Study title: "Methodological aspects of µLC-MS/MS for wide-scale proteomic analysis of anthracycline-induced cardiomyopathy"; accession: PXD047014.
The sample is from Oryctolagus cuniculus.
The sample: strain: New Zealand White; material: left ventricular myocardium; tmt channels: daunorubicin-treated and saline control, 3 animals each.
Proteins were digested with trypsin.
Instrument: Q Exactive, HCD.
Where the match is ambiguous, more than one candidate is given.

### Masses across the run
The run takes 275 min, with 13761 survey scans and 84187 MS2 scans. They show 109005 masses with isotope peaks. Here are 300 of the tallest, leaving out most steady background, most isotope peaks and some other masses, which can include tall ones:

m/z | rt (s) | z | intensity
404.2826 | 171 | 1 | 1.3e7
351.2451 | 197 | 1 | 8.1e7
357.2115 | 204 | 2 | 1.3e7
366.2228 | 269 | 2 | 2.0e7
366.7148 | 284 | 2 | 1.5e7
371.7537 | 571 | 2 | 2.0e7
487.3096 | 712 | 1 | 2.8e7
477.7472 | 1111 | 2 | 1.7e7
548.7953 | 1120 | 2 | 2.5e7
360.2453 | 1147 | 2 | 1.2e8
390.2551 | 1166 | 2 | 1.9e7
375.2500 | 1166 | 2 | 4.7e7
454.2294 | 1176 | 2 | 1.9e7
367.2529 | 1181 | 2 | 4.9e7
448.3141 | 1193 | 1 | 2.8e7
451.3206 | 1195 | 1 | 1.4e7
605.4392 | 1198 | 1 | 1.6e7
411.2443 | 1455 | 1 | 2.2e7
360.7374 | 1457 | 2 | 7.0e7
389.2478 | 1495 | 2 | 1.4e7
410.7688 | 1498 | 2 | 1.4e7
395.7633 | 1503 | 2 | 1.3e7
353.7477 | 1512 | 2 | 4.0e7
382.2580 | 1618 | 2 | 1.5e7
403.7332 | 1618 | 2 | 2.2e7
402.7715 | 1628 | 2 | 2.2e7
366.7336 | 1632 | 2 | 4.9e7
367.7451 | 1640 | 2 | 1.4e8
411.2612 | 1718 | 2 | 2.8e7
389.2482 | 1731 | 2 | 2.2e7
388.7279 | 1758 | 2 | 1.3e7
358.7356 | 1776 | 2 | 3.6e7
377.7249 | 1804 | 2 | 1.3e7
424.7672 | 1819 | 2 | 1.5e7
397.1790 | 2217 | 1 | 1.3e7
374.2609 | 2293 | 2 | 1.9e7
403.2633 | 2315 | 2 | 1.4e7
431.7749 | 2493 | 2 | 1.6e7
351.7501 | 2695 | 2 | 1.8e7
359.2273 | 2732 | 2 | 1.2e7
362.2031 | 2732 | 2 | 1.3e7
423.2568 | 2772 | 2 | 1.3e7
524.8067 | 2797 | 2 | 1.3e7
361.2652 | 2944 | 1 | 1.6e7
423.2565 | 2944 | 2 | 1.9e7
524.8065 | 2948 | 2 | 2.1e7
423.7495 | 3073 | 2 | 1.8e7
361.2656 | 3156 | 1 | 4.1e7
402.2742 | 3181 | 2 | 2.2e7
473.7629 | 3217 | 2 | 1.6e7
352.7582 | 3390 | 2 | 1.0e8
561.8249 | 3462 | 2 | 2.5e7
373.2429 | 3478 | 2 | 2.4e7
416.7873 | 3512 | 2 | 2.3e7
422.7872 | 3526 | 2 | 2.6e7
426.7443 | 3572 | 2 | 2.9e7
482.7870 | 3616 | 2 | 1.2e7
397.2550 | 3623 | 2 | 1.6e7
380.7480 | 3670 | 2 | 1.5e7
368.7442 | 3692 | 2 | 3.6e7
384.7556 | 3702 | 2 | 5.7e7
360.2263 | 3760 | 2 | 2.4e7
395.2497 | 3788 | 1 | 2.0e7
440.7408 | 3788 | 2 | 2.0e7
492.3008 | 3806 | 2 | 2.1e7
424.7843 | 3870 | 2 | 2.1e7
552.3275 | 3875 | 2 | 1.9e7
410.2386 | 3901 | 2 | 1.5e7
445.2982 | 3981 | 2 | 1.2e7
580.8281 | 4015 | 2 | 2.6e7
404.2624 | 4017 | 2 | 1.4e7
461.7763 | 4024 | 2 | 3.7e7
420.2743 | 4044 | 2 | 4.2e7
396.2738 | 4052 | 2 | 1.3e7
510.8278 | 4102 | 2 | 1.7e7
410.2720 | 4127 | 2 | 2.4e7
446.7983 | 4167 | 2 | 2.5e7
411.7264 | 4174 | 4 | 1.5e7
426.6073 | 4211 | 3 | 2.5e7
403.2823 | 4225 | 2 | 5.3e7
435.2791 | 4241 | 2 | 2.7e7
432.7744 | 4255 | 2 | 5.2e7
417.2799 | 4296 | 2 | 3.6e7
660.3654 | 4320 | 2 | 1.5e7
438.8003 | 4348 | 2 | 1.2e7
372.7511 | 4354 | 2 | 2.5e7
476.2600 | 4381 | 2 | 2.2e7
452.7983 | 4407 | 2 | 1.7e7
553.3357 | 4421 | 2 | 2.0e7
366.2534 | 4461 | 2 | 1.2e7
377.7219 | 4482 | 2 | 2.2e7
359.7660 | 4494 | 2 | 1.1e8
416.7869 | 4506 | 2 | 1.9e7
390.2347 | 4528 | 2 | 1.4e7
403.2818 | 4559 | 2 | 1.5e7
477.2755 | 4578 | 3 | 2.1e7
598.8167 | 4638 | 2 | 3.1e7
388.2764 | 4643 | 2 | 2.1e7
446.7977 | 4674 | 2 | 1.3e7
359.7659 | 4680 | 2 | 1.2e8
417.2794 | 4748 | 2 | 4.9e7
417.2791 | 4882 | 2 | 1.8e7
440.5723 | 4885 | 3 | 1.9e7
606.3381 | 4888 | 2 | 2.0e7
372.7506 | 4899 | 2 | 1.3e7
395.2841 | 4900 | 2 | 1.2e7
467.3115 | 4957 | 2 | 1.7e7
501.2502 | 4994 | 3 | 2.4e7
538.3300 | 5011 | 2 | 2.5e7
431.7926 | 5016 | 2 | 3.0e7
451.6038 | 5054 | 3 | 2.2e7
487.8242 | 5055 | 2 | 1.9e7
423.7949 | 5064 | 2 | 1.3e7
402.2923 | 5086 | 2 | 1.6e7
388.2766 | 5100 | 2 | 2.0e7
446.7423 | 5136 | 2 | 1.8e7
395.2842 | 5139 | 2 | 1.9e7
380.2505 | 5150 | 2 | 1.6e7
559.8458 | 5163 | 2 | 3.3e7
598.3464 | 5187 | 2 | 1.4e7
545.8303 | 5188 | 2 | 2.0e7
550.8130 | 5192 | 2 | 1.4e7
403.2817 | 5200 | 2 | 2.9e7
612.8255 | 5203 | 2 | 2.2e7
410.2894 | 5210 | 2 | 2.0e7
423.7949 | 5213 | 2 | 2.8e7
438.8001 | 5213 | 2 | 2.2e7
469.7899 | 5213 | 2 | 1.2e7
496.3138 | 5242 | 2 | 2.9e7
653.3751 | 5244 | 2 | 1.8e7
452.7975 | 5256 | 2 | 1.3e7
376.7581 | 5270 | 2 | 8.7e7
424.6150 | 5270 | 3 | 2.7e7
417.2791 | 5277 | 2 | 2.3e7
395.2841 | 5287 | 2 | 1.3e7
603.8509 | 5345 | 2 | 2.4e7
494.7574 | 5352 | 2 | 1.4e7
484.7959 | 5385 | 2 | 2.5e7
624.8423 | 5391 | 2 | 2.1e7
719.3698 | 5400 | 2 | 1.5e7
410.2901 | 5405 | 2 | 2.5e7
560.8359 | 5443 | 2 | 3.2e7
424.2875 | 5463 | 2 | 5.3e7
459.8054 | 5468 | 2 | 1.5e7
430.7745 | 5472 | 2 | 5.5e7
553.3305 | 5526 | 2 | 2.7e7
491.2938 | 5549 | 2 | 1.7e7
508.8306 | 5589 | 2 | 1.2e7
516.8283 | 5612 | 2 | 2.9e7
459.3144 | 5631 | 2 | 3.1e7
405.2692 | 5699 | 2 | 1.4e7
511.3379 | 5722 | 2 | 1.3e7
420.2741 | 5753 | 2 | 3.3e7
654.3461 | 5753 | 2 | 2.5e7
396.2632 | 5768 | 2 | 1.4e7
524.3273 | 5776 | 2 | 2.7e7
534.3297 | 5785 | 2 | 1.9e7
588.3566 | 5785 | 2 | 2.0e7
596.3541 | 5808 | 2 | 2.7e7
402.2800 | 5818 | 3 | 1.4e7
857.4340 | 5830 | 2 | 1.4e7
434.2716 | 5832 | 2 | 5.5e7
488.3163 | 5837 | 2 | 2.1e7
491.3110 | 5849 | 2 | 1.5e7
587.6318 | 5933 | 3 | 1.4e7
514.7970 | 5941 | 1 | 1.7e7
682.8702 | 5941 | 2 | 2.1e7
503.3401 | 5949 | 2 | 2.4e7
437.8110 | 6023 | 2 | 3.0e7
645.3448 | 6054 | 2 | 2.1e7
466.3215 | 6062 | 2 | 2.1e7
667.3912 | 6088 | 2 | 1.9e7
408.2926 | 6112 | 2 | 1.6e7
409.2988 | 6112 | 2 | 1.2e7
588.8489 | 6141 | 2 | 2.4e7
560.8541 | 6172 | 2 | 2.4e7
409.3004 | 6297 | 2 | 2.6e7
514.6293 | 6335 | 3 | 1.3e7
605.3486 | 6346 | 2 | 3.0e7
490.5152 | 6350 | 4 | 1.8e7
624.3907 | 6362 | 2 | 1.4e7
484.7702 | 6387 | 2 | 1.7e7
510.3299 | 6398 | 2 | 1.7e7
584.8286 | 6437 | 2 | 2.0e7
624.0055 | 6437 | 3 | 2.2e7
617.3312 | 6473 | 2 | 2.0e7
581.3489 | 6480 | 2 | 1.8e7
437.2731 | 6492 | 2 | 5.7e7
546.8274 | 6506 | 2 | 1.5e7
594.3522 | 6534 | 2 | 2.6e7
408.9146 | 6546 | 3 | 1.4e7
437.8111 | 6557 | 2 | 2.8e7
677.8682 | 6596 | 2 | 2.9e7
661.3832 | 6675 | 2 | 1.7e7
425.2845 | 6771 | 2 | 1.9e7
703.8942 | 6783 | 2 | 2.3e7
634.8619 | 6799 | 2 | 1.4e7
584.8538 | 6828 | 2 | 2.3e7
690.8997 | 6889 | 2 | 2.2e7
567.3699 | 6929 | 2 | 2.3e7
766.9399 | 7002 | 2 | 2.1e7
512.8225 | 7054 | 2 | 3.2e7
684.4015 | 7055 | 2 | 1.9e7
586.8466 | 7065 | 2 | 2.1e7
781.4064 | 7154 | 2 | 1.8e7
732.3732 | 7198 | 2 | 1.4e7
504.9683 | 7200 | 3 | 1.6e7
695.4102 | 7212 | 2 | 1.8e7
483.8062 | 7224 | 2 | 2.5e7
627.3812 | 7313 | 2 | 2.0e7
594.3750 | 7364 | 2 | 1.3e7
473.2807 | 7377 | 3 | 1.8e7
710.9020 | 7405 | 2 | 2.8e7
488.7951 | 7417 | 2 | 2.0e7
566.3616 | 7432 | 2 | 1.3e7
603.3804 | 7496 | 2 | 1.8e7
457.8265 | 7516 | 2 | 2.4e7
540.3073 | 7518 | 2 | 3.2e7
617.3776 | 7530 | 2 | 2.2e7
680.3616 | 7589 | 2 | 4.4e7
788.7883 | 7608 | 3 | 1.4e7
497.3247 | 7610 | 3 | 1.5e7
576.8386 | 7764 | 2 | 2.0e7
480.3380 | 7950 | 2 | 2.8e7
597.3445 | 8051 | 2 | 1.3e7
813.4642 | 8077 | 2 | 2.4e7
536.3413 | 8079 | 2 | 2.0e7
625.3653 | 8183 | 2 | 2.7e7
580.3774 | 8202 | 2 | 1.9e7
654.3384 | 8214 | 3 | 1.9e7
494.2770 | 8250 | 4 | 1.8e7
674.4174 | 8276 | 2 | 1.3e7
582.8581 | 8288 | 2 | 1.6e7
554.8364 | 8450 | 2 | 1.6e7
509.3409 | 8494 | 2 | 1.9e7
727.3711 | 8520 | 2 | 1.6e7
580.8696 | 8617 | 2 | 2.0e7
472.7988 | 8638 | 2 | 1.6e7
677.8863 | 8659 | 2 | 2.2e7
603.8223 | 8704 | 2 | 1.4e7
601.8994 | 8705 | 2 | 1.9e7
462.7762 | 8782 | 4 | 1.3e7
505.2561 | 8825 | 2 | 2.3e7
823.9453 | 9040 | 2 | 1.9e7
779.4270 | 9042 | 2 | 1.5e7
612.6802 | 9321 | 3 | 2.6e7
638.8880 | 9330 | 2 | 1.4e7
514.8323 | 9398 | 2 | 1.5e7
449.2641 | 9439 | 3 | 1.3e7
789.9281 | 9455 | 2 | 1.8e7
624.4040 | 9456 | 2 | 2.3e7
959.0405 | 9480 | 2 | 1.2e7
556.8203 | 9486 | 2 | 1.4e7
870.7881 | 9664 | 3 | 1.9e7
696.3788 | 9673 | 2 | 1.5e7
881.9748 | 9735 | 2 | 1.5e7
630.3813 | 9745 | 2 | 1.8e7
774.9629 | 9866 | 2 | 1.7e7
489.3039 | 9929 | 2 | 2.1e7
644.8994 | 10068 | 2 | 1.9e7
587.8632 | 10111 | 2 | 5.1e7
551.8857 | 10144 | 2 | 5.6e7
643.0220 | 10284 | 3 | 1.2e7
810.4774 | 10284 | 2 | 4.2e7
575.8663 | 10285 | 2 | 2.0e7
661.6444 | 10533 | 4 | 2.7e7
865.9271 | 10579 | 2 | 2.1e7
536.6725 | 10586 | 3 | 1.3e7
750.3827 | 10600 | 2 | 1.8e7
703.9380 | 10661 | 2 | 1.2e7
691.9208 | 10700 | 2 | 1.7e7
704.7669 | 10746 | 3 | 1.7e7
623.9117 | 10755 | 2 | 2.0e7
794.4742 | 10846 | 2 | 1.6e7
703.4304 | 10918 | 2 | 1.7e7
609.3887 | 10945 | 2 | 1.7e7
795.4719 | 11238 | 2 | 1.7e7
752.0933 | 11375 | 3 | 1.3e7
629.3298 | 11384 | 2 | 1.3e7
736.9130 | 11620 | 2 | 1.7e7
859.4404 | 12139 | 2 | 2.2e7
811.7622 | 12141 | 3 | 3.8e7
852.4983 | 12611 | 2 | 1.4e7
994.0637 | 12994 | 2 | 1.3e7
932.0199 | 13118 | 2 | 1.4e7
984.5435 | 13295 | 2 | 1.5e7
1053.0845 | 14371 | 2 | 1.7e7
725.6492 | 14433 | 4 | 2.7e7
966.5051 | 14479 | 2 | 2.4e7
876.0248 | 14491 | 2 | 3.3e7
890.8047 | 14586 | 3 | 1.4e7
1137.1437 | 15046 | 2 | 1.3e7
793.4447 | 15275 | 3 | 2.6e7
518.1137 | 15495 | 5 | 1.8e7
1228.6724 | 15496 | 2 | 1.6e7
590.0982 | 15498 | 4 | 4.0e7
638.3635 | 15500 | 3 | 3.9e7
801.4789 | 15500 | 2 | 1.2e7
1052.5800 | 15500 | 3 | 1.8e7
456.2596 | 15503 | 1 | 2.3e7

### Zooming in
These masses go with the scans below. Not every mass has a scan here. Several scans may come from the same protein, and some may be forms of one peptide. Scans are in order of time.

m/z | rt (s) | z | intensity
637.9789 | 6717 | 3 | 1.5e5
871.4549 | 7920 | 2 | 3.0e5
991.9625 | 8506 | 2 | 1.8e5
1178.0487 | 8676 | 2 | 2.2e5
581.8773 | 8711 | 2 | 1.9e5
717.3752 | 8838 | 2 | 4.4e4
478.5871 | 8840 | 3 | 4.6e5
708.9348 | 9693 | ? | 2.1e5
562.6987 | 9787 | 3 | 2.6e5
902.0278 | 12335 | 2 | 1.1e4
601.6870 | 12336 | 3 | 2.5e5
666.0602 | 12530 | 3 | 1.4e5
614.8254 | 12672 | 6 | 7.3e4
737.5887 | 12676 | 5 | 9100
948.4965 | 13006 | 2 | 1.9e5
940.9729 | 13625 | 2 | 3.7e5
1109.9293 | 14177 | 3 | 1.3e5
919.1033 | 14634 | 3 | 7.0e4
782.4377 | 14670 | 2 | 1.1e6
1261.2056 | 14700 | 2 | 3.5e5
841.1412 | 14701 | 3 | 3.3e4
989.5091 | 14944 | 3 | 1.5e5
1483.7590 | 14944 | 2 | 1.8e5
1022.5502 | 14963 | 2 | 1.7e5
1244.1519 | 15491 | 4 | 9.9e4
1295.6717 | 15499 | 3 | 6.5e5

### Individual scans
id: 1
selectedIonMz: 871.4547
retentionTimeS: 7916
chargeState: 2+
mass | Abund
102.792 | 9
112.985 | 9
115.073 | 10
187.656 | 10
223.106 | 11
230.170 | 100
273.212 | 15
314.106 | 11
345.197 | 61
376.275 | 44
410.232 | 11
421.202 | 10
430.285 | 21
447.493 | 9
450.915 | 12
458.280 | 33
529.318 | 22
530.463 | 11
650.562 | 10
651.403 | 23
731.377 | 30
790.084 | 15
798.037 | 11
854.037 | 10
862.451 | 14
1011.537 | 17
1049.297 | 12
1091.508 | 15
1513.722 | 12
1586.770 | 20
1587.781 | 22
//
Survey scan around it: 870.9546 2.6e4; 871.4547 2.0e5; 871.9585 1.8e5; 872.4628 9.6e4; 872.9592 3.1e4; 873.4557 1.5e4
ID: [+229.1629]-DIASDTSGDFQK[+229.1629]
Confidence: 0.99
Alternatives: none found
Source protein: Annexin A1 (ANXA1, P51662)
Peak assignments: 376.275 y1; 651.403 y3; 1011.537 y7; 345.197 b1; 458.280 b2; 529.318 b3; 731.377 b5; 1091.508 b9; 430.285 a2; 862.451 precursor-H2O^2+; 230.170 cleaved tag

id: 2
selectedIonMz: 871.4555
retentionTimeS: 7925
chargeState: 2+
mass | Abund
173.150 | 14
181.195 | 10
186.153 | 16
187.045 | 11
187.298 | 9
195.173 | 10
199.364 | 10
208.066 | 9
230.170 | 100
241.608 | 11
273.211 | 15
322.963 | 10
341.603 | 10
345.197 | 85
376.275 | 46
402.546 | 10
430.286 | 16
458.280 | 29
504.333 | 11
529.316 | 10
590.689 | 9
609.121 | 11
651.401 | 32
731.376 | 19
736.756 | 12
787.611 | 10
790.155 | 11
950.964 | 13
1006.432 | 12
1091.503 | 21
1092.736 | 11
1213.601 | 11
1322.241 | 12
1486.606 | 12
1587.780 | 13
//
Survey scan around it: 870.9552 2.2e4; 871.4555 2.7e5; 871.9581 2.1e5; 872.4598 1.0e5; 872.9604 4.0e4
The same precursor as scan 1 and at about the same time. The peaks in common include scan 1's b1, b2, b3, b5, b9, y1 and y3.
ID: [+229.1629]-DIASDTSGDFQK[+229.1629]
Confidence: 0.99
Alternatives: none found
Source protein: Annexin A1 (ANXA1, P51662)
Peak assignments: 376.275 y1; 504.333 y2; 651.401 y3; 345.197 b1; 458.280 b2; 529.316 b3; 731.376 b5; 1091.503 b9; 430.286 a2; 230.170 cleaved tag

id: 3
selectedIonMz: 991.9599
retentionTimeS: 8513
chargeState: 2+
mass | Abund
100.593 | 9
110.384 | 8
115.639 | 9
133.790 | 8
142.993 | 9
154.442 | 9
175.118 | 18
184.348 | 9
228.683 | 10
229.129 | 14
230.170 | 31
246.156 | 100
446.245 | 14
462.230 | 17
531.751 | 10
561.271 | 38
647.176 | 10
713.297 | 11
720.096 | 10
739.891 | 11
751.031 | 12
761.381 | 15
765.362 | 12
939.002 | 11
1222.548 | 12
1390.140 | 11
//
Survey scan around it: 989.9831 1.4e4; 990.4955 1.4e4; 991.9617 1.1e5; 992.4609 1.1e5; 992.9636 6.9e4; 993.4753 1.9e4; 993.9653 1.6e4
ID: [+229.1629]-SEDFGVNEDLADTDAR
Confidence: 0.90
Alternatives: none found
Source protein: Annexin A1 (ANXA1, P51662)
Peak assignments: 175.118 y1; 246.156 y2; 462.230 y4; 761.381 y7; 446.245 b2; 561.271 b3; 765.362 b5; 1222.548 b9; 229.129 y2-NH3; 230.170 cleaved tag

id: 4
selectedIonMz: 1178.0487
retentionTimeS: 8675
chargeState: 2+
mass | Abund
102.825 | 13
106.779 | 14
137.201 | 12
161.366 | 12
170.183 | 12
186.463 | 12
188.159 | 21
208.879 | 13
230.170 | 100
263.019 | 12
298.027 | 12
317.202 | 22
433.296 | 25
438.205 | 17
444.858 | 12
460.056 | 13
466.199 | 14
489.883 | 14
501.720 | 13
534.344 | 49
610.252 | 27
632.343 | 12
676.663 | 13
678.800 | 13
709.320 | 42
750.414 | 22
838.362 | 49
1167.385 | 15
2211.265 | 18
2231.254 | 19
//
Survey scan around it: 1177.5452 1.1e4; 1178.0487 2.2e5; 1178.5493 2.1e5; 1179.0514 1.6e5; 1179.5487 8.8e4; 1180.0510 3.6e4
ID: [+229.1629]-SC[+45.9877]SGVEFSTSGSSNTDTGK[+229.1629]
Confidence: 0.90
Alternatives: none found
Source protein: Non-selective voltage-gated ion channel VDAC2 (VDAC2, P68003)
Peak assignments: 433.296 y2; 534.344 y3; 750.414 y5; 317.202 b1; 466.199 b2; 610.252 b4; 709.320 b5; 838.362 b6; 632.343 y4-NH3; 438.205 a2; 230.170 cleaved tag

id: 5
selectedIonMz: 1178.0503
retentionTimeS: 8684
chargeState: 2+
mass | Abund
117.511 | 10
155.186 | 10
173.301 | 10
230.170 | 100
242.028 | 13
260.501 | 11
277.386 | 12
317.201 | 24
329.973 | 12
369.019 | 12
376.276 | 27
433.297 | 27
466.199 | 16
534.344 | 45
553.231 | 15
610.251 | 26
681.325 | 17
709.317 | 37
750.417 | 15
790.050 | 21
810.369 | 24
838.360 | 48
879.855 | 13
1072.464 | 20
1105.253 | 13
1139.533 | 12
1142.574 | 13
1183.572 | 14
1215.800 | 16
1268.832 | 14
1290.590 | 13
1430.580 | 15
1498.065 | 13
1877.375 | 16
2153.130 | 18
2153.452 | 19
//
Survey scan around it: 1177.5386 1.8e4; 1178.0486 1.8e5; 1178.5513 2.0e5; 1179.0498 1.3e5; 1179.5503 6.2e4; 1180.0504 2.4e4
The same precursor as scan 4 and at about the same time. Recurring here: that scan's b1, b2, b4, b5, b6, y2, y3 and y5.
ID: [+229.1629]-SC[+45.9877]SGVEFSTSGSSNTDTGK[+229.1629]
Confidence: 0.99
Alternatives: none found
Source protein: Non-selective voltage-gated ion channel VDAC2 (VDAC2, P68003)
Peak assignments: 376.276 y1; 433.297 y2; 534.344 y3; 750.417 y5; 317.201 b1; 466.199 b2; 553.231 b3; 610.251 b4; 709.317 b5; 838.360 b6; 1072.464 b8; 681.325 a5; 810.369 a6; 230.170 cleaved tag

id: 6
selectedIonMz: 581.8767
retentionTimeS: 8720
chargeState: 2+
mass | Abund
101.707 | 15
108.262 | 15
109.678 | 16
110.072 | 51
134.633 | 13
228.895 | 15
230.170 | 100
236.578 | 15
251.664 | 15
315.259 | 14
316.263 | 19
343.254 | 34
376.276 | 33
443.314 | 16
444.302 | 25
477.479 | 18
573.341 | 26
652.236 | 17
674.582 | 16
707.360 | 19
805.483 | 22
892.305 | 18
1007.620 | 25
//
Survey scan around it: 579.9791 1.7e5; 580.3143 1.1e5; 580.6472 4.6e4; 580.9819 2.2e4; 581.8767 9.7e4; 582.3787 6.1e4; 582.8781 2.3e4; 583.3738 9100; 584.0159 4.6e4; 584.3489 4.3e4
ID: not identified

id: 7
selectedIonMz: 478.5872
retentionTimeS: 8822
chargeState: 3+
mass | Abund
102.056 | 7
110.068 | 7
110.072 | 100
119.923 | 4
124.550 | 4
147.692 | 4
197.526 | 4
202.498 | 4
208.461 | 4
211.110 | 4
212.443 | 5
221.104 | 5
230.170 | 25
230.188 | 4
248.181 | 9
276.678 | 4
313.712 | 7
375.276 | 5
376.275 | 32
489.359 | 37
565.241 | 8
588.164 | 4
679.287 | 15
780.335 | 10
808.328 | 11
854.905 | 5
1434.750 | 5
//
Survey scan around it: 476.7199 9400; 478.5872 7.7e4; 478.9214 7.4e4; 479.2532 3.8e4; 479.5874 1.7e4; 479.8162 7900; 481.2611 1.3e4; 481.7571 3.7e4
ID: [+229.1629]-WC[+45.9877]NEHLK[+229.1629]
Confidence: 0.99
Alternatives: none found
Source protein: Filamin A, alpha isoform 2 (Predicted) (FLNA, B7NZP9)
Peak assignments: 376.275 y1; 489.359 y2; 313.712 y3^2+; 565.241 b2; 679.287 b3; 808.328 b4; 780.335 a4; 102.056 immonium E; 110.072 immonium H; 230.170 cleaved tag

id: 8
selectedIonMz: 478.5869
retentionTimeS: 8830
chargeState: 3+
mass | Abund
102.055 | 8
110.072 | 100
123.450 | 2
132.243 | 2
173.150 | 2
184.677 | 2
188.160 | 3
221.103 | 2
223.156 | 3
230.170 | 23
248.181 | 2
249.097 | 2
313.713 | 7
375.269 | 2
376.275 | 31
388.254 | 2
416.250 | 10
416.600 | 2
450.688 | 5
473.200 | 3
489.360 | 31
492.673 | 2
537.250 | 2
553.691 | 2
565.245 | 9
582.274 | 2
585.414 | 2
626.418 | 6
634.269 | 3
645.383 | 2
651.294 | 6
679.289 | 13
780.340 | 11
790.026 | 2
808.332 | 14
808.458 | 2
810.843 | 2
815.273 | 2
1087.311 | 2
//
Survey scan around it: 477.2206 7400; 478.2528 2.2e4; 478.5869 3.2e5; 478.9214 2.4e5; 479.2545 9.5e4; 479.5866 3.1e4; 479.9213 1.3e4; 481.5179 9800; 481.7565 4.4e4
Same precursor as scan 7 and at about the same time. Recurring here: that scan's b2, b3, b4, y1, y2 and y3^2+.
ID: [+229.1629]-WC[+45.9877]NEHLK[+229.1629]
Confidence: 0.99
Alternatives: none found
Source protein: Filamin A, alpha isoform 2 (Predicted) (FLNA, B7NZP9)
Peak assignments: 376.275 y1; 489.360 y2; 626.418 y3; 313.713 y3^2+; 416.250 b1; 565.245 b2; 679.289 b3; 808.332 b4; 473.200 b5^2+; 388.254 a1; 537.250 a2; 651.294 a3; 780.340 a4; 102.055 immonium E; 110.072 immonium H; 230.170 cleaved tag

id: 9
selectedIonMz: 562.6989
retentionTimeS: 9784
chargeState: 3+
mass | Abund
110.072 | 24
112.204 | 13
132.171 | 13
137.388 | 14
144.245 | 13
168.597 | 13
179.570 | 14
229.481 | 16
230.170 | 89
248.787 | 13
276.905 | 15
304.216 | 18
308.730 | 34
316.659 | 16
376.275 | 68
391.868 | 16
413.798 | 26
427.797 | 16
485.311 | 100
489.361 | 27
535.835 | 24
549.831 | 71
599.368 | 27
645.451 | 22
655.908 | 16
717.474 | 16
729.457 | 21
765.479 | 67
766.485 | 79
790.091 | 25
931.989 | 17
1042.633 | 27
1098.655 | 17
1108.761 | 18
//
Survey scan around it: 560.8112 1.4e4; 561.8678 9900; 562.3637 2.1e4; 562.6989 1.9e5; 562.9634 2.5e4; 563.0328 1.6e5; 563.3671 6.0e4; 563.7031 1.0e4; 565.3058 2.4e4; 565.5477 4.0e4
ID: [+229.1629]-GK[+229.1629]PLDEVLK[+229.1629]
Confidence: 0.99
Alternatives: none found
Source protein: Annexin A1 (ANXA1, P51662)
Peak assignments: 376.275 y1; 489.361 y2; 717.474 y4; 1042.633 y7; 427.797 b4^2+; 485.311 b5^2+; 1098.655 b6; 549.831 b6^2+; 599.368 b7^2+; 655.908 b8^2+; 230.170 cleaved tag

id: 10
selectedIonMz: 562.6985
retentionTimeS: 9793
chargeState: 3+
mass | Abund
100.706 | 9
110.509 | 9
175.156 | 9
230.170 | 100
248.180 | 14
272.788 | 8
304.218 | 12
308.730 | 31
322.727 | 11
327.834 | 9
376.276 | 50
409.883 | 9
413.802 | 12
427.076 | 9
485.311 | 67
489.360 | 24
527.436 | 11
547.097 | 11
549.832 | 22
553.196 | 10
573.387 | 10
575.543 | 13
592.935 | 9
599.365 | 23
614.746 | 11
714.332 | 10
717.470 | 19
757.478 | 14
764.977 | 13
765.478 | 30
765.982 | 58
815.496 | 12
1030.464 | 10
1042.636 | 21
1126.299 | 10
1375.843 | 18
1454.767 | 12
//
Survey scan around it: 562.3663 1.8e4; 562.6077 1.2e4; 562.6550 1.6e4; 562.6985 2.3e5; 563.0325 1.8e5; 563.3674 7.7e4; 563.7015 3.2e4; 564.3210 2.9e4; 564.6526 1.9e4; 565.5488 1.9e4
The same precursor as scan 9 and at about the same time. Shared peaks include that scan's b5^2+, b6^2+, b7^2+, y1, y2, y4 and y7.
ID: [+229.1629]-GK[+229.1629]PLDEVLK[+229.1629]
Confidence: 0.99
Alternatives: none found
Source protein: Annexin A1 (ANXA1, P51662)
Peak assignments: 376.276 y1; 489.360 y2; 717.470 y4; 1042.636 y7; 322.727 b2^2+; 485.311 b5^2+; 549.832 b6^2+; 599.365 b7^2+; 230.170 cleaved tag

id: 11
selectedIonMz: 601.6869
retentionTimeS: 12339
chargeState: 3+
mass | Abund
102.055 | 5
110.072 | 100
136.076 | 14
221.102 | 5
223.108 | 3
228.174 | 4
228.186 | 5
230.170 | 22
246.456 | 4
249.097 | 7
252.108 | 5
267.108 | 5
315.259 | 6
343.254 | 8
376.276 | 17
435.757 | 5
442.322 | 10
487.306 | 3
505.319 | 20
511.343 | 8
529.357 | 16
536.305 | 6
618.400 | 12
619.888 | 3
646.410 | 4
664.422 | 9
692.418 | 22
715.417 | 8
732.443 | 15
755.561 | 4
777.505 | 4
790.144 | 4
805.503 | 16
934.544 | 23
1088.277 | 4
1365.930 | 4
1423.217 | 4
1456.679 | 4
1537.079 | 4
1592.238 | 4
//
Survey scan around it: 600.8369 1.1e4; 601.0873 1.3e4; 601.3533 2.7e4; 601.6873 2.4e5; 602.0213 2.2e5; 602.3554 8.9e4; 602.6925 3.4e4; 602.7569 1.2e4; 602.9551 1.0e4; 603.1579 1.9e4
ID: [+229.1629]-LVSYLEHNLEK[+229.1629]
Confidence: 0.99
Alternatives: none found
Source protein: Prosaposin (PSAP, A0A5F9C0Z4)
Peak assignments: 376.276 y1; 505.319 y2; 618.400 y3; 732.443 y4; 343.254 b1; 442.322 b2; 529.357 b3; 692.418 b4; 805.503 b5; 934.544 b6; 536.305 b7^2+; 487.306 y2-H2O; 715.417 y4-NH3; 511.343 b3-H2O; 315.259 a1; 664.422 a4; 777.505 a5; 249.097 int(EH-H2O); 252.108 int(HN); 267.108 int(EH); 102.055 immonium E; 110.072 immonium H; 136.076 immonium Y; 230.170 cleaved tag

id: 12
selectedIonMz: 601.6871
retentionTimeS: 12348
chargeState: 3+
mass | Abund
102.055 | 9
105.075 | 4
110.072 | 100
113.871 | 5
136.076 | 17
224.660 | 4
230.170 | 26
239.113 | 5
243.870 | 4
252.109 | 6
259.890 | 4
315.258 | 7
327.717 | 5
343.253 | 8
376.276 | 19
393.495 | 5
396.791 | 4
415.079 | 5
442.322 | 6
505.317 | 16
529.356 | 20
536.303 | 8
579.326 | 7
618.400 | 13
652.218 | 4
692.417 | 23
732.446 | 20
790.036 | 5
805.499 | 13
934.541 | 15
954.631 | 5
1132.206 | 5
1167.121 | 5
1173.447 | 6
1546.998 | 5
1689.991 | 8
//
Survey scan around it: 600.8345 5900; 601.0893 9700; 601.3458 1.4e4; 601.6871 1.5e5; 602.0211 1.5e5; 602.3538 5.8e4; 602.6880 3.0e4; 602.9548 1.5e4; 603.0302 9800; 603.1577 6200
The same precursor as scan 11 and at about the same time. Recurring here: that scan's b4, b5, b6, b7^2+, y1, y2, y3 and y4.
ID: [+229.1629]-LVSYLEHNLEK[+229.1629]
Confidence: 0.99
Alternatives: none found
Source protein: Prosaposin (PSAP, A0A5F9C0Z4)
Peak assignments: 376.276 y1; 505.317 y2; 618.400 y3; 732.446 y4; 343.253 b1; 442.322 b2; 529.356 b3; 692.417 b4; 805.499 b5; 934.541 b6; 536.303 b7^2+; 315.258 a1; 252.109 int(HN); 102.055 immonium E; 110.072 immonium H; 136.076 immonium Y; 230.170 cleaved tag

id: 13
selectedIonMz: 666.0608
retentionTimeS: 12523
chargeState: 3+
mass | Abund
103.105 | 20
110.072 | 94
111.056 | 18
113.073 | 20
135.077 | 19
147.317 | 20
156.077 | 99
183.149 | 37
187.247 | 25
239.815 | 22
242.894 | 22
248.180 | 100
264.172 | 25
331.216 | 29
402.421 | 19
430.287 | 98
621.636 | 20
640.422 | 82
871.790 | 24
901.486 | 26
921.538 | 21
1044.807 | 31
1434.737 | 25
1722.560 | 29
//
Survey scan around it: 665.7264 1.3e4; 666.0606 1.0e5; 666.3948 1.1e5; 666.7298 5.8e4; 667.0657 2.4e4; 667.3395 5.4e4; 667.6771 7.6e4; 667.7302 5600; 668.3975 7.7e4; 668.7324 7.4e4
ID: unidentified

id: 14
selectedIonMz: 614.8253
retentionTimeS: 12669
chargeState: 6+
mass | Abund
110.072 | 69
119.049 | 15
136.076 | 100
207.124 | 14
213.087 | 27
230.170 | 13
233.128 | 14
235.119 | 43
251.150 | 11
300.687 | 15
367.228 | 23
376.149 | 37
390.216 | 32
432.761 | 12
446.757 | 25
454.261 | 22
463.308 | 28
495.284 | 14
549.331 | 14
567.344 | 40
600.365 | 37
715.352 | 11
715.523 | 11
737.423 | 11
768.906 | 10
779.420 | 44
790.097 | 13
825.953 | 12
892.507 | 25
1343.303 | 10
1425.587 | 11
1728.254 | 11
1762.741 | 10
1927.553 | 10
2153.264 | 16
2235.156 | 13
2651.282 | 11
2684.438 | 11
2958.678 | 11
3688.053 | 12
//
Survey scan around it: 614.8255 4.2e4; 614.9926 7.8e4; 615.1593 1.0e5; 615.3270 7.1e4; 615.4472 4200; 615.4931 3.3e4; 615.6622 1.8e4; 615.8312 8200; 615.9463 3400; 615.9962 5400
ID: [+229.1629]-HSLPDLPYDYGALEPHINAQIMELHHSK[+229.1629]
Confidence: 0.90
Alternatives: none found
Source protein: Superoxide dismutase [Mn], mitochondrial (SOD2, P41982)
Peak assignments: 463.308 y2; 600.365 y3; 300.687 y3^2+; 737.423 y4; 768.906 y11^2+; 367.228 b1; 454.261 b2; 567.344 b3; 779.420 b5; 390.216 b5^2+; 892.507 b6; 446.757 b6^2+; 495.284 b7^2+; 549.331 b3-H2O; 207.124 int(PH-CO); 213.087 int(PD); 235.119 int(PH); 251.150 int(HI); 376.149 int(PYD); 110.072 immonium H; 136.076 immonium Y; 230.170 cleaved tag

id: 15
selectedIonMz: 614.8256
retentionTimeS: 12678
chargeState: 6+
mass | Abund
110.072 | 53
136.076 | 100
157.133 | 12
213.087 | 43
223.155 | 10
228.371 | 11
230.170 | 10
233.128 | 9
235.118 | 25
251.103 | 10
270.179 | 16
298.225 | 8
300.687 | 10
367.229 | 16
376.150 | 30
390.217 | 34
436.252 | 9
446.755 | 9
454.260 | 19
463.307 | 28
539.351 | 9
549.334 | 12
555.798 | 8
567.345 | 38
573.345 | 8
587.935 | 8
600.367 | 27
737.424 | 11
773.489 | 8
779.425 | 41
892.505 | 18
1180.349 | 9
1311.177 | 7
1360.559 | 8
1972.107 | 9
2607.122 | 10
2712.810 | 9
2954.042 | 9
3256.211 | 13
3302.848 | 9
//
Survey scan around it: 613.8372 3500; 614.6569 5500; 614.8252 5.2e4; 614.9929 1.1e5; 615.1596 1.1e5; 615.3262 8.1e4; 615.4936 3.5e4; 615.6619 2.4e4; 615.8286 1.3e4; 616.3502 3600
The same precursor as scan 14 and at about the same time. Recurring here: scan 14's b5, b5^2+, b6, b6^2+, y2, y3, y3^2+ and y4.
ID: [+229.1629]-HSLPDLPYDYGALEPHINAQIMELHHSK[+229.1629]
Confidence: 0.90
Alternatives: none found
Source protein: Superoxide dismutase [Mn], mitochondrial (SOD2, P41982)
Peak assignments: 463.307 y2; 600.367 y3; 300.687 y3^2+; 737.424 y4; 555.798 y7^2+; 367.229 b1; 454.260 b2; 567.345 b3; 779.425 b5; 390.217 b5^2+; 892.505 b6; 446.755 b6^2+; 436.252 b2-H2O; 549.334 b3-H2O; 539.351 a3; 213.087 int(PD); 235.118 int(PH); 376.150 int(PYD); 110.072 immonium H; 136.076 immonium Y; 230.170 cleaved tag

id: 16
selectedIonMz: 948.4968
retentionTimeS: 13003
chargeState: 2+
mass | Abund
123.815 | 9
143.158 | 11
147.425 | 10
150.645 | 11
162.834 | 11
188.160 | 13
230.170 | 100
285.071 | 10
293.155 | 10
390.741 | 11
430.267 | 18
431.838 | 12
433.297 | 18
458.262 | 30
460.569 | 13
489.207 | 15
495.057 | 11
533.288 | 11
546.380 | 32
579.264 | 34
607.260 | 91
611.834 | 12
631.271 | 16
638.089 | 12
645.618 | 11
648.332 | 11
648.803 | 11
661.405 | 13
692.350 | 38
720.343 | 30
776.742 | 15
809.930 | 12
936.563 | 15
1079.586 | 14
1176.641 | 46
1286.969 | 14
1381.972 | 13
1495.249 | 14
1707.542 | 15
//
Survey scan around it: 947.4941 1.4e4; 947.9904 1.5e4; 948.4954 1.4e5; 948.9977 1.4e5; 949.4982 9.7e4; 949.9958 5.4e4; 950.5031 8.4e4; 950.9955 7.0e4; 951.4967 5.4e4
ID: [+229.1629]-PMC[+45.9877]IPPSYADLGK[+229.1629]
Confidence: 0.99
Alternatives: none found
Source protein: Non-selective voltage-gated ion channel VDAC2 (VDAC2, P68003)
Peak assignments: 433.297 y2; 546.380 y3; 661.405 y4; 1079.586 y8; 1176.641 y9; 458.262 b2; 607.260 b3; 720.343 b4; 430.267 a2; 579.264 a3; 692.350 a4; 631.271 int(PPSYAD); 230.170 cleaved tag

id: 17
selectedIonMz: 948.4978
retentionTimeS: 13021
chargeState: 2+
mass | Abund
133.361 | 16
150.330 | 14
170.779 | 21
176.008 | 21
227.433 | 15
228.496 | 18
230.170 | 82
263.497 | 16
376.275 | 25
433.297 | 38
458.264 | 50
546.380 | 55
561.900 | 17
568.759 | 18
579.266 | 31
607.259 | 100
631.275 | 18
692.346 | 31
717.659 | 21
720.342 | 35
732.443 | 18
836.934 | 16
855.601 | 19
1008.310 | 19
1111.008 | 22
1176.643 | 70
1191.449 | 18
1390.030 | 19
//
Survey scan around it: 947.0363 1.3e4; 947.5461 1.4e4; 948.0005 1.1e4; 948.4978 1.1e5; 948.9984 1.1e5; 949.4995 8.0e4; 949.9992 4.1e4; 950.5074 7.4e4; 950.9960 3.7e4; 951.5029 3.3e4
The same precursor as scan 16 and at about the same time. Recurring here: scan 16's b2, b3, b4, y2, y3 and y9.
ID: [+229.1629]-PMC[+45.9877]IPPSYADLGK[+229.1629]
Confidence: 0.99
Alternatives: none found
Source protein: Non-selective voltage-gated ion channel VDAC2 (VDAC2, P68003)
Peak assignments: 376.275 y1; 433.297 y2; 546.380 y3; 732.443 y5; 1176.643 y9; 458.264 b2; 607.259 b3; 720.342 b4; 579.266 a3; 692.346 a4; 631.275 int(PPSYAD); 230.170 cleaved tag

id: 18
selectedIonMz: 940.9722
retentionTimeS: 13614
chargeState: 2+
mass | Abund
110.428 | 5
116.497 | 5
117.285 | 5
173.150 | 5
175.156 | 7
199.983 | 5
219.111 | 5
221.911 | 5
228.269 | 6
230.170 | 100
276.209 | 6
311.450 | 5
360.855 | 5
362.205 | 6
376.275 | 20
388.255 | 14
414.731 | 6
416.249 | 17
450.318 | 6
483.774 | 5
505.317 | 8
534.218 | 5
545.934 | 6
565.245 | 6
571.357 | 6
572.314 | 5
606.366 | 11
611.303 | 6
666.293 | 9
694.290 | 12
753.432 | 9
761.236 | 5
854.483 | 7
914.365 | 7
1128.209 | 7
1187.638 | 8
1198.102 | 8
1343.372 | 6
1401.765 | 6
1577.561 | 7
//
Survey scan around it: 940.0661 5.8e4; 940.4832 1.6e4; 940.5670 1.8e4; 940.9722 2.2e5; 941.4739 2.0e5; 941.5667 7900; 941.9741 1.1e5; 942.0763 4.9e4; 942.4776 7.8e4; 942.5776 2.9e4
ID: [+229.1629]-WC[+45.9877]EYGLTFTEK[+229.1629]
Confidence: 0.99
Alternatives: none found
Source protein: Non-selective voltage-gated ion channel VDAC2 (VDAC2, P68003)
Peak assignments: 376.275 y1; 505.317 y2; 606.366 y3; 753.432 y4; 854.483 y5; 1187.638 y8; 416.249 b1; 565.245 b2; 694.290 b3; 914.365 b5; 388.255 a1; 666.293 a3; 362.205 int(LTF); 230.170 cleaved tag

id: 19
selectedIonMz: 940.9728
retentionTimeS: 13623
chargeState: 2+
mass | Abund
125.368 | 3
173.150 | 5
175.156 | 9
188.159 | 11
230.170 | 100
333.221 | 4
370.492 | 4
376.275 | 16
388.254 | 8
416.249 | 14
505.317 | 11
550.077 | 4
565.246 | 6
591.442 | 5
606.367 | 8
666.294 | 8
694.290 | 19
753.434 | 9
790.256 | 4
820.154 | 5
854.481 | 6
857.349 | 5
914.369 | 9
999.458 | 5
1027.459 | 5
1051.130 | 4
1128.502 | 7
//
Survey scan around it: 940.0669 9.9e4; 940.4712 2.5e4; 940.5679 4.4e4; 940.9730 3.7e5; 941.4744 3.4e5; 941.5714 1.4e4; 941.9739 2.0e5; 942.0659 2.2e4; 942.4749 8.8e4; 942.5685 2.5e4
The same precursor as scan 18 and at about the same time. The peaks in common include that scan's b2, b3, b5, y1, y2, y3, y4 and y5.
ID: [+229.1629]-WC[+45.9877]EYGLTFTEK[+229.1629]
Confidence: 0.99
Alternatives: none found
Source protein: Non-selective voltage-gated ion channel VDAC2 (VDAC2, P68003)
Peak assignments: 376.275 y1; 505.317 y2; 606.367 y3; 753.434 y4; 854.481 y5; 416.249 b1; 565.246 b2; 694.290 b3; 857.349 b4; 914.369 b5; 1027.459 b6; 1128.502 b7; 388.254 a1; 666.294 a3; 999.458 a6; 230.170 cleaved tag

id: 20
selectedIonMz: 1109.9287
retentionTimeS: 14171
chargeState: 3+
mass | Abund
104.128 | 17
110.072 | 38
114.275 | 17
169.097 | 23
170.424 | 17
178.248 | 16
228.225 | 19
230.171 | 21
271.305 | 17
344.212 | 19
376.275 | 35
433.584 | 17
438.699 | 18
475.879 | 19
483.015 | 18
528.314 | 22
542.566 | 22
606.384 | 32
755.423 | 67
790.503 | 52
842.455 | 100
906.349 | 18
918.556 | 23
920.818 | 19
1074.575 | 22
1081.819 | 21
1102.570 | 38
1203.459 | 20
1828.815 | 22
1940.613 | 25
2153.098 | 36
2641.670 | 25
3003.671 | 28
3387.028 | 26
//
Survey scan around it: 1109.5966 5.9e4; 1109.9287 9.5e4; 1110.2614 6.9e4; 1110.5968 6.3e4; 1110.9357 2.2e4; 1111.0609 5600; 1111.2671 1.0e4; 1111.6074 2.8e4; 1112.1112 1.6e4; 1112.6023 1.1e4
ID: [+229.1629]-GGPGSAVSPYPAFNPSSDVAALHQAIMVK[+229.1629] picked at isotope +1
Confidence: 0.90
Alternatives: none found
Source protein: Annexin A1 (ANXA1, P51662)
Peak assignments: 376.275 y1; 606.384 y3; 790.503 y5; 918.556 y6; 528.314 y7^2+; 344.212 b2; 755.423 b7; 842.455 b8; 1102.570 b10; 1074.575 a10; 169.097 int(PA); 110.072 immonium H; 230.171 cleaved tag

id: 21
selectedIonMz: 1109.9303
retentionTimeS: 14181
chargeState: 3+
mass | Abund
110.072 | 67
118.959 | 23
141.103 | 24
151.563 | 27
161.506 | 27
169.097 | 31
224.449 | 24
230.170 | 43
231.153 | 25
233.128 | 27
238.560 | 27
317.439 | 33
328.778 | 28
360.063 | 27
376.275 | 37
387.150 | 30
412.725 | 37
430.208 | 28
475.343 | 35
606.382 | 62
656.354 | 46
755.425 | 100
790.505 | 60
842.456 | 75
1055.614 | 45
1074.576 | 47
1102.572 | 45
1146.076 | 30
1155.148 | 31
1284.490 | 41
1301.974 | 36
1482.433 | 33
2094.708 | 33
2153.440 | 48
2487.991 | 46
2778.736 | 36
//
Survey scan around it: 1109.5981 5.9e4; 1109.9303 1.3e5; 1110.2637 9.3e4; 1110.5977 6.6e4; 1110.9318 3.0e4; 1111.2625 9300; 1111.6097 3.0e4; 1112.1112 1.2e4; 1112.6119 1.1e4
ID: [+229.1629]-GGPGSAVSPYPAFNPSSDVAALHQAIMVK[+229.1629] picked at isotope +1
Confidence: 0.90
Alternatives: none found
Source protein: Annexin A1 (ANXA1, P51662)
Peak assignments: 376.275 y1; 475.343 y2; 606.382 y3; 790.505 y5; 1055.614 y7; 656.354 b6; 755.425 b7; 842.456 b8; 1102.572 b10; 1074.576 a10; 141.103 int(PA-CO); 169.097 int(PA); 387.150 int(PSSD); 430.208 int(PAFN); 110.072 immonium H; 230.170 cleaved tag

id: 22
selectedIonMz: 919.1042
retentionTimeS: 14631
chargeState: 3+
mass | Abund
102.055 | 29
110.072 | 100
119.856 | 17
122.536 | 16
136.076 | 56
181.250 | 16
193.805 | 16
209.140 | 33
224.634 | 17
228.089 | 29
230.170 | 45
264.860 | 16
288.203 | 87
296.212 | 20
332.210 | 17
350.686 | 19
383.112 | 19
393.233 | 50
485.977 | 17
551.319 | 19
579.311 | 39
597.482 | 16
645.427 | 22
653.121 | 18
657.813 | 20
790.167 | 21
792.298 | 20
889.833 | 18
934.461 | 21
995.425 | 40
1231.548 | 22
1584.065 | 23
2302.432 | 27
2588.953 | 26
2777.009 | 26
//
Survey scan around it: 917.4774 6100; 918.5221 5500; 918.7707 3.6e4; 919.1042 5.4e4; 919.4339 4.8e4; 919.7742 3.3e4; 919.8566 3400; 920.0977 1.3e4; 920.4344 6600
ID: [+229.1629]-YWPQEAGEYAVHVLC[+45.9877]NSEDIR picked at isotope +1
Confidence: 0.90
Alternatives: none found
Source protein: Filamin A, alpha isoform 2 (Predicted) (FLNA, B7NZP9)
Peak assignments: 288.203 y2; 995.425 y8; 1231.548 y10; 393.233 b1; 579.311 b2; 551.319 a2; 102.055 immonium E; 110.072 immonium H; 136.076 immonium Y; 230.170 cleaved tag

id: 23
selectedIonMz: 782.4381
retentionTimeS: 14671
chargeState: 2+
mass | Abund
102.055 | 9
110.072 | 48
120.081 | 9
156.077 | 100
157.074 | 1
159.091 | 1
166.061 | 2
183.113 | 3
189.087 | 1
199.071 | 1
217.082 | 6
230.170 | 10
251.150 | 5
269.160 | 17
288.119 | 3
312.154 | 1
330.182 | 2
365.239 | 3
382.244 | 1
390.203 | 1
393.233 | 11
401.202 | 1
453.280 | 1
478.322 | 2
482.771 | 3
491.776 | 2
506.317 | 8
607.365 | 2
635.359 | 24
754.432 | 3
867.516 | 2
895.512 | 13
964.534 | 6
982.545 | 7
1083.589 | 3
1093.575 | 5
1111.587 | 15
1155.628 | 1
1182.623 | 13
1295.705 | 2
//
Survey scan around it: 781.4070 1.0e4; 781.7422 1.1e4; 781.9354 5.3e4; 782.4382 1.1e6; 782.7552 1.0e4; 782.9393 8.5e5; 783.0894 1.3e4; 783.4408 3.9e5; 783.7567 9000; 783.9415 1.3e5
ID: unassigned

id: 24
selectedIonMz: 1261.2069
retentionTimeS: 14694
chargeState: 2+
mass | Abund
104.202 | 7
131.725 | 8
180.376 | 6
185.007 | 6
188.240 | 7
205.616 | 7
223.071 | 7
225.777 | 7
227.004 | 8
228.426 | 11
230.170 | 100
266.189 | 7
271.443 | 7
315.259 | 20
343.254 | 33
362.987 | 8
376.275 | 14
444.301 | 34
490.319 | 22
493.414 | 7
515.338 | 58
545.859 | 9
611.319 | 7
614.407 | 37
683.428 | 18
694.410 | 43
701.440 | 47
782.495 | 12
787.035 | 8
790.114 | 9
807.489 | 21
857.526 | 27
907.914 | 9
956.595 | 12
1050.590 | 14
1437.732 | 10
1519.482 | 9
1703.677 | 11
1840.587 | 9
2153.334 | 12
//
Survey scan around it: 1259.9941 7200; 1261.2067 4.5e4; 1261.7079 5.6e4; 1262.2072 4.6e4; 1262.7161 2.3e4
ID: [+229.1629]-LTAVSVGVQGSGWGWLGFNK[+229.1629]
Confidence: 0.99
Alternatives: none found
Source protein: Superoxide dismutase [Mn], mitochondrial (SOD2, P41982)
Peak assignments: 376.275 y1; 490.319 y2; 694.410 y4; 807.489 y5; 1050.590 y7; 1437.732 y11; 343.254 b1; 444.301 b2; 515.338 b3; 614.407 b4; 701.440 b5; 857.526 b7; 956.595 b8; 683.428 b5-H2O; 782.495 b6-H2O; 315.259 a1; 230.170 cleaved tag

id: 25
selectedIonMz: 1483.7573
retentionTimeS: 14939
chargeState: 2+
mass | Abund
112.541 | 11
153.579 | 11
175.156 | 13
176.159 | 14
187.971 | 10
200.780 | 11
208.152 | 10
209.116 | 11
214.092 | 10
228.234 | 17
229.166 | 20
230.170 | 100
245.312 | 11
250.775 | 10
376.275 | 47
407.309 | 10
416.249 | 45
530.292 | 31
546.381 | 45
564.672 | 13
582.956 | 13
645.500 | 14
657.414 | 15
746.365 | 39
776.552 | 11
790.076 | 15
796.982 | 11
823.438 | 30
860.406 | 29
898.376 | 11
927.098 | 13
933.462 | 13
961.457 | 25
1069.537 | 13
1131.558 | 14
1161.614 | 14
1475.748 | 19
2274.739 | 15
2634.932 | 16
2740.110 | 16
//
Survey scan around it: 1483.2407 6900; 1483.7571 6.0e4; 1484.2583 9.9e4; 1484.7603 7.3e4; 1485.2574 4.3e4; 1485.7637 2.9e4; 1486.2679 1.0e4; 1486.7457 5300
ID: [+229.1629]-WNTDNTLGTEIAIEDQIC[+45.9877]QGLK[+229.1629]
Confidence: 0.90
Alternatives: none found
Source protein: Non-selective voltage-gated ion channel VDAC2 (VDAC2, P68003)
Peak assignments: 376.275 y1; 546.381 y3; 823.438 y5; 416.249 b1; 530.292 b2; 746.365 b4; 860.406 b5; 961.457 b6; 1131.558 b8; 657.414 y4-NH3; 1475.748 y11-NH3; 933.462 a6; 230.170 cleaved tag

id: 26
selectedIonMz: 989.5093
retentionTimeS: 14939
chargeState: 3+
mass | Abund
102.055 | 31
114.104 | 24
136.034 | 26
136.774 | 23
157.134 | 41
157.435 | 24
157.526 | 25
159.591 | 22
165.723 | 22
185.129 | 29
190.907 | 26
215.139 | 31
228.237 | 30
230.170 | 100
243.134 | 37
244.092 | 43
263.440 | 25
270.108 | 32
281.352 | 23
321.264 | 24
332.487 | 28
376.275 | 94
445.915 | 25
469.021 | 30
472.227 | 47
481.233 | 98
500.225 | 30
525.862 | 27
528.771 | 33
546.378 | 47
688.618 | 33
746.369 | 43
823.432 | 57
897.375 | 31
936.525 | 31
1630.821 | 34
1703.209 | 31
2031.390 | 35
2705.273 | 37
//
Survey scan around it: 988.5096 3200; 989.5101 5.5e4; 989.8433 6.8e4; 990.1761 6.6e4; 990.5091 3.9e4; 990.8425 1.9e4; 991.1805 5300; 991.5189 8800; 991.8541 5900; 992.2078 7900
The same neutral mass as scan 25, at another charge and at about the same time. Recurring here: scan 25's b4, y1, y3 and y5.
ID: [+229.1629]-WNTDNTLGTEIAIEDQIC[+45.9877]QGLK[+229.1629]
Confidence: 0.60
Alternatives: none of these, 0.40
Source protein: Non-selective voltage-gated ion channel VDAC2 (VDAC2, P68003), if the peptide is right
Peak assignments: 376.275 y1; 546.378 y3; 823.432 y5; 936.525 y6; 746.369 b4; 102.055 immonium E; 230.170 cleaved tag

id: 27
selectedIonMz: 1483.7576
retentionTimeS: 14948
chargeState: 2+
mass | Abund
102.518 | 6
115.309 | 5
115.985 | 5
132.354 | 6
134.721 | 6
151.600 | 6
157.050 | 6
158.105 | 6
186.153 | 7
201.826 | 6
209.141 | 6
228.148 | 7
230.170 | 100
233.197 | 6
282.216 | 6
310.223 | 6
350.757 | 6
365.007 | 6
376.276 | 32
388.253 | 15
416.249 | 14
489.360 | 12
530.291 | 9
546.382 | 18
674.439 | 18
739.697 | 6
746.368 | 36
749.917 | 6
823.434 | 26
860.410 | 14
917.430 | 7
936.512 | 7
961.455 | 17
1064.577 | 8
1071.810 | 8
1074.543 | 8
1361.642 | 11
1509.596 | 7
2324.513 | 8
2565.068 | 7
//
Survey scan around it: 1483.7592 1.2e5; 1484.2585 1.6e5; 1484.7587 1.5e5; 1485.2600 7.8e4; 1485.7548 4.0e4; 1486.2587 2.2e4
The same precursor as scan 25 and at about the same time. Shared peaks include scan 25's b1, b2, b4, b5, b6, y1, y3 and y5.
ID: [+229.1629]-WNTDNTLGTEIAIEDQIC[+45.9877]QGLK[+229.1629]
Confidence: 0.99
Alternatives: none found
Source protein: Non-selective voltage-gated ion channel VDAC2 (VDAC2, P68003)
Peak assignments: 376.276 y1; 489.360 y2; 546.382 y3; 674.439 y4; 823.434 y5; 936.512 y6; 1064.577 y7; 416.249 b1; 530.291 b2; 746.368 b4; 860.410 b5; 961.455 b6; 1074.543 b7; 1361.642 b10; 388.253 a1; 230.170 cleaved tag

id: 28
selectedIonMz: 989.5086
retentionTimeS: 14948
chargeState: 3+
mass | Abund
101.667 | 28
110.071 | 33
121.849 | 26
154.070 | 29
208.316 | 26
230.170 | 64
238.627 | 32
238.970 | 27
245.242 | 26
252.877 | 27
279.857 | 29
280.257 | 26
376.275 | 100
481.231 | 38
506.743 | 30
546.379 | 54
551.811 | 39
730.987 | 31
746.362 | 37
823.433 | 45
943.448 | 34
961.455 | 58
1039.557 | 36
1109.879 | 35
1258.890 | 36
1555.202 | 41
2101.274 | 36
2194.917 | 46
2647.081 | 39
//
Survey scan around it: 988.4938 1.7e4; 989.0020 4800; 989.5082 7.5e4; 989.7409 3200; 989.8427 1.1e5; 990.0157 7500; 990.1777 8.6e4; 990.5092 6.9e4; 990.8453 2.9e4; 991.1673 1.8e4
Same neutral mass as scan 27, at another charge and at about the same time. Shared peaks include that scan's b4, b6, y1, y3 and y5.
ID: [+229.1629]-WNTDNTLGTEIAIEDQIC[+45.9877]QGLK[+229.1629]
Confidence: 0.60
Alternatives: none of these, 0.40
Source protein: Non-selective voltage-gated ion channel VDAC2 (VDAC2, P68003), if the peptide is right
Peak assignments: 376.275 y1; 546.379 y3; 823.433 y5; 746.362 b4; 961.455 b6; 943.448 b6-H2O; 230.170 cleaved tag

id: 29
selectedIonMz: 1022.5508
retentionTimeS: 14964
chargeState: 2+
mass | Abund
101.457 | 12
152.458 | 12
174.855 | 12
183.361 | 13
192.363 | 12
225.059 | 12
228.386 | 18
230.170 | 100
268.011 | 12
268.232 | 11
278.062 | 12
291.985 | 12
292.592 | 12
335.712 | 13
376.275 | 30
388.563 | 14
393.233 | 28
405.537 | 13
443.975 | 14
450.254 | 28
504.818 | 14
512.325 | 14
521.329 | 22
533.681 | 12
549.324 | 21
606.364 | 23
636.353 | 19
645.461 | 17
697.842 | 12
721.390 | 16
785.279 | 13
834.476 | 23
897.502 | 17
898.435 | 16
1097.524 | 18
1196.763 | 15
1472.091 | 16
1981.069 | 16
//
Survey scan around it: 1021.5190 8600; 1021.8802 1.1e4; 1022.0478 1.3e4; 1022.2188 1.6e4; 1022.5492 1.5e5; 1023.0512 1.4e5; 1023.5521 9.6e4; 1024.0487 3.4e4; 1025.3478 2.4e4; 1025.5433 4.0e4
ID: [+229.1629]-YGVSLC[+45.9877]QAILDETK[+229.1629]
Confidence: 0.99
Alternatives: none found
Source protein: Annexin A1 (ANXA1, P51662)
Peak assignments: 376.275 y1; 606.364 y3; 721.390 y4; 834.476 y5; 393.233 b1; 450.254 b2; 549.324 b3; 636.353 b4; 898.435 b6; 1097.524 b8; 521.329 a3; 230.170 cleaved tag

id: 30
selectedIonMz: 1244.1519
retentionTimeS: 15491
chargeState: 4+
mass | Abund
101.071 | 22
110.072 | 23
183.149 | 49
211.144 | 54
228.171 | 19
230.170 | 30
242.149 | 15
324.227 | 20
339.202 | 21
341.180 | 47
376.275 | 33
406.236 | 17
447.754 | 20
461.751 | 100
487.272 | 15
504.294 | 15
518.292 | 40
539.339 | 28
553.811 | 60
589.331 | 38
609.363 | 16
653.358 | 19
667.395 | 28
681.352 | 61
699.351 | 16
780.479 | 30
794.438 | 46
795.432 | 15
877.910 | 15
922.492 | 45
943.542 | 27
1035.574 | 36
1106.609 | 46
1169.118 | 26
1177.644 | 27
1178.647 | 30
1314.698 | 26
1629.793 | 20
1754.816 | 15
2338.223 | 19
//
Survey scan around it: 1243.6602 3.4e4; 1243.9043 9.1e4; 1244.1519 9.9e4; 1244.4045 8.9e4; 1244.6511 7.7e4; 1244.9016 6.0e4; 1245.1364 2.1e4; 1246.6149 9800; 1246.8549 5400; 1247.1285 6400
ID: [+229.1629]-EQGHLQIAAC[+45.9877]ANQDPLQGTTGLIPLLGIDVWEHAYYLQYK[+229.1629] picked at isotope +2
Confidence: 0.90
Alternatives: none found
Source protein: Superoxide dismutase [Mn], mitochondrial (SOD2, P41982)
Peak assignments: 376.275 y1; 539.339 y2; 667.395 y3; 780.479 y4; 943.542 y5; 1314.698 y8; 1169.118 y17^2+; 487.272 b2; 681.352 b4; 341.180 b4^2+; 794.438 b5; 922.492 b6; 461.751 b6^2+; 1035.574 b7; 518.292 b7^2+; 1106.609 b8; 553.811 b8^2+; 1177.644 b9; 589.331 b9^2+; 699.351 b11^2+; 1754.816 b14; 877.910 b14^2+; 653.358 a4; 183.149 int(PL-CO); 211.144 int(PL); 242.149 int(LQ); 324.227 int(LIP); 339.202 int(PLQ); 609.363 int(PLLGID); 101.071 immonium Q; 110.072 immonium H; 230.170 cleaved tag; 1178.647 b9 iso1

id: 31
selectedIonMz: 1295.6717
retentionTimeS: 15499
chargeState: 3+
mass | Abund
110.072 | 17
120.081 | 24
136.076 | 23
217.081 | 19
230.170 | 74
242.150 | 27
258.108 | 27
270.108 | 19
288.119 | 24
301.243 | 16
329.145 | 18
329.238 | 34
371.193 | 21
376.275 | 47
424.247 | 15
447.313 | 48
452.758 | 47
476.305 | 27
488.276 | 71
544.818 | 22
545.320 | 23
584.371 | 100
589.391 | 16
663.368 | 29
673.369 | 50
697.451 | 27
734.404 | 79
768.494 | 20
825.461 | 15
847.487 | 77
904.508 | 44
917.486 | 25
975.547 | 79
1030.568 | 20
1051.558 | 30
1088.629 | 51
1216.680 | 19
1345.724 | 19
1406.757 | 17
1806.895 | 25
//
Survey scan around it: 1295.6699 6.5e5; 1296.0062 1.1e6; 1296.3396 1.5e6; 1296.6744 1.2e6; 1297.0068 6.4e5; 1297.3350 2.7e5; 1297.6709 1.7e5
ID: [+229.1629]-FQSAAIGALQEASEAYLVGLFEDTNLC[+45.9877]AIHAK[+229.1629]
Confidence: 0.99
Alternatives: none found
Source protein: Histone H3.3 (H3-3A, P84246)
Peak assignments: 376.275 y1; 447.313 y2; 584.371 y3; 697.451 y4; 768.494 y5; 917.486 y6; 1030.568 y7; 1806.895 y14; 663.368 b4; 734.404 b5; 847.487 b6; 904.508 b7; 975.547 b8; 1088.629 b9; 1216.680 b10; 1345.724 b11; 488.276 b2-NH3; 217.081 int(SE); 242.150 int(LQ); 258.108 int(QE); 270.108 int(EAS-H2O); 288.119 int(EAS); 329.145 int(QEA); 371.193 int(LQE); 110.072 immonium H; 120.081 immonium F; 136.076 immonium Y; 230.170 cleaved tag

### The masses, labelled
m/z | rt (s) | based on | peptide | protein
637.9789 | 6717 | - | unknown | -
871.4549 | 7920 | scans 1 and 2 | [+229.1629]-DIASDTSGDFQK[+229.1629] | ANXA1
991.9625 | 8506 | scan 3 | [+229.1629]-SEDFGVNEDLADTDAR | ANXA1
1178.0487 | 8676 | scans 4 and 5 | [+229.1629]-SC[+45.9877]SGVEFSTSGSSNTDTGK[+229.1629] | VDAC2
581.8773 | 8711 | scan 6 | unknown | -
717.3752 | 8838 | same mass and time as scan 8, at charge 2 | [+229.1629]-WC[+45.9877]NEHLK[+229.1629] | FLNA
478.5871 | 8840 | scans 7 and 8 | [+229.1629]-WC[+45.9877]NEHLK[+229.1629] | FLNA
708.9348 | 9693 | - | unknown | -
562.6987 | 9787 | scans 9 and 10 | [+229.1629]-GK[+229.1629]PLDEVLK[+229.1629] | ANXA1
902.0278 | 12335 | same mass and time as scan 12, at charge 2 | [+229.1629]-LVSYLEHNLEK[+229.1629] | PSAP
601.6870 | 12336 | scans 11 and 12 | [+229.1629]-LVSYLEHNLEK[+229.1629] | PSAP
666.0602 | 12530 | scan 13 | unknown | -
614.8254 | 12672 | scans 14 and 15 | [+229.1629]-HSLPDLPYDYGALEPHINAQIMELHHSK[+229.1629] | SOD2
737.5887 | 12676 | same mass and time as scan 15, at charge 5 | [+229.1629]-HSLPDLPYDYGALEPHINAQIMELHHSK[+229.1629] | SOD2
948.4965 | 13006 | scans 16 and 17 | [+229.1629]-PMC[+45.9877]IPPSYADLGK[+229.1629] | VDAC2
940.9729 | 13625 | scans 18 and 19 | [+229.1629]-WC[+45.9877]EYGLTFTEK[+229.1629] | VDAC2
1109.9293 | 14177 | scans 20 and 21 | [+229.1629]-GGPGSAVSPYPAFNPSSDVAALHQAIMVK[+229.1629] picked at isotope +1 | ANXA1
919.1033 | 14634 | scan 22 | [+229.1629]-YWPQEAGEYAVHVLC[+45.9877]NSEDIR picked at isotope +1 | FLNA
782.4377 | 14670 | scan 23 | unknown | -
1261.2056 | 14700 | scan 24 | [+229.1629]-LTAVSVGVQGSGWGWLGFNK[+229.1629] | SOD2
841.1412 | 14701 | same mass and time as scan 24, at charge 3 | [+229.1629]-LTAVSVGVQGSGWGWLGFNK[+229.1629] | SOD2
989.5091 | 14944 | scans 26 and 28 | [+229.1629]-WNTDNTLGTEIAIEDQIC[+45.9877]QGLK[+229.1629] (uncertain) | VDAC2, if the peptide is right
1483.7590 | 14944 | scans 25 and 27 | [+229.1629]-WNTDNTLGTEIAIEDQIC[+45.9877]QGLK[+229.1629] | VDAC2
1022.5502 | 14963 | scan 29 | [+229.1629]-YGVSLC[+45.9877]QAILDETK[+229.1629] | ANXA1
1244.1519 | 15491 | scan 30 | [+229.1629]-EQGHLQIAAC[+45.9877]ANQDPLQGTTGLIPLLGIDVWEHAYYLQYK[+229.1629] picked at isotope +2 | SOD2
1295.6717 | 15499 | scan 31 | [+229.1629]-FQSAAIGALQEASEAYLVGLFEDTNLC[+45.9877]AIHAK[+229.1629] | H3-3A

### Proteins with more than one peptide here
- Scans 1, 2, 3, 9, 10, 20, 21 and 29: 5 peptides of Annexin A1 (ANXA1, P51662). These scans cover residues 30-58, 89-97, 167-178, 189-204 and 319-332 of its 346 residues.
- Scans 4, 5, 16, 17, 18, 19, 25 and 27: 4 peptides of Non-selective voltage-gated ion channel VDAC2 (VDAC2, P68003). These scans cover residues 11-23, 46-64 and 75-107 of its 294 residues. Scans 26 and 28 may belong here too.
- Scans 7, 8 and 22: 2 peptides of Filamin A, alpha isoform 2 (Predicted) (FLNA, B7NZP9). These scans cover residues 51-57 and 634-654 of its 2646 residues.
- Scans 14, 15, 24 and 30: 3 peptides of Superoxide dismutase [Mn], mitochondrial (SOD2, P41982). These scans cover residues 7-34 and 116-175 of its 202 residues.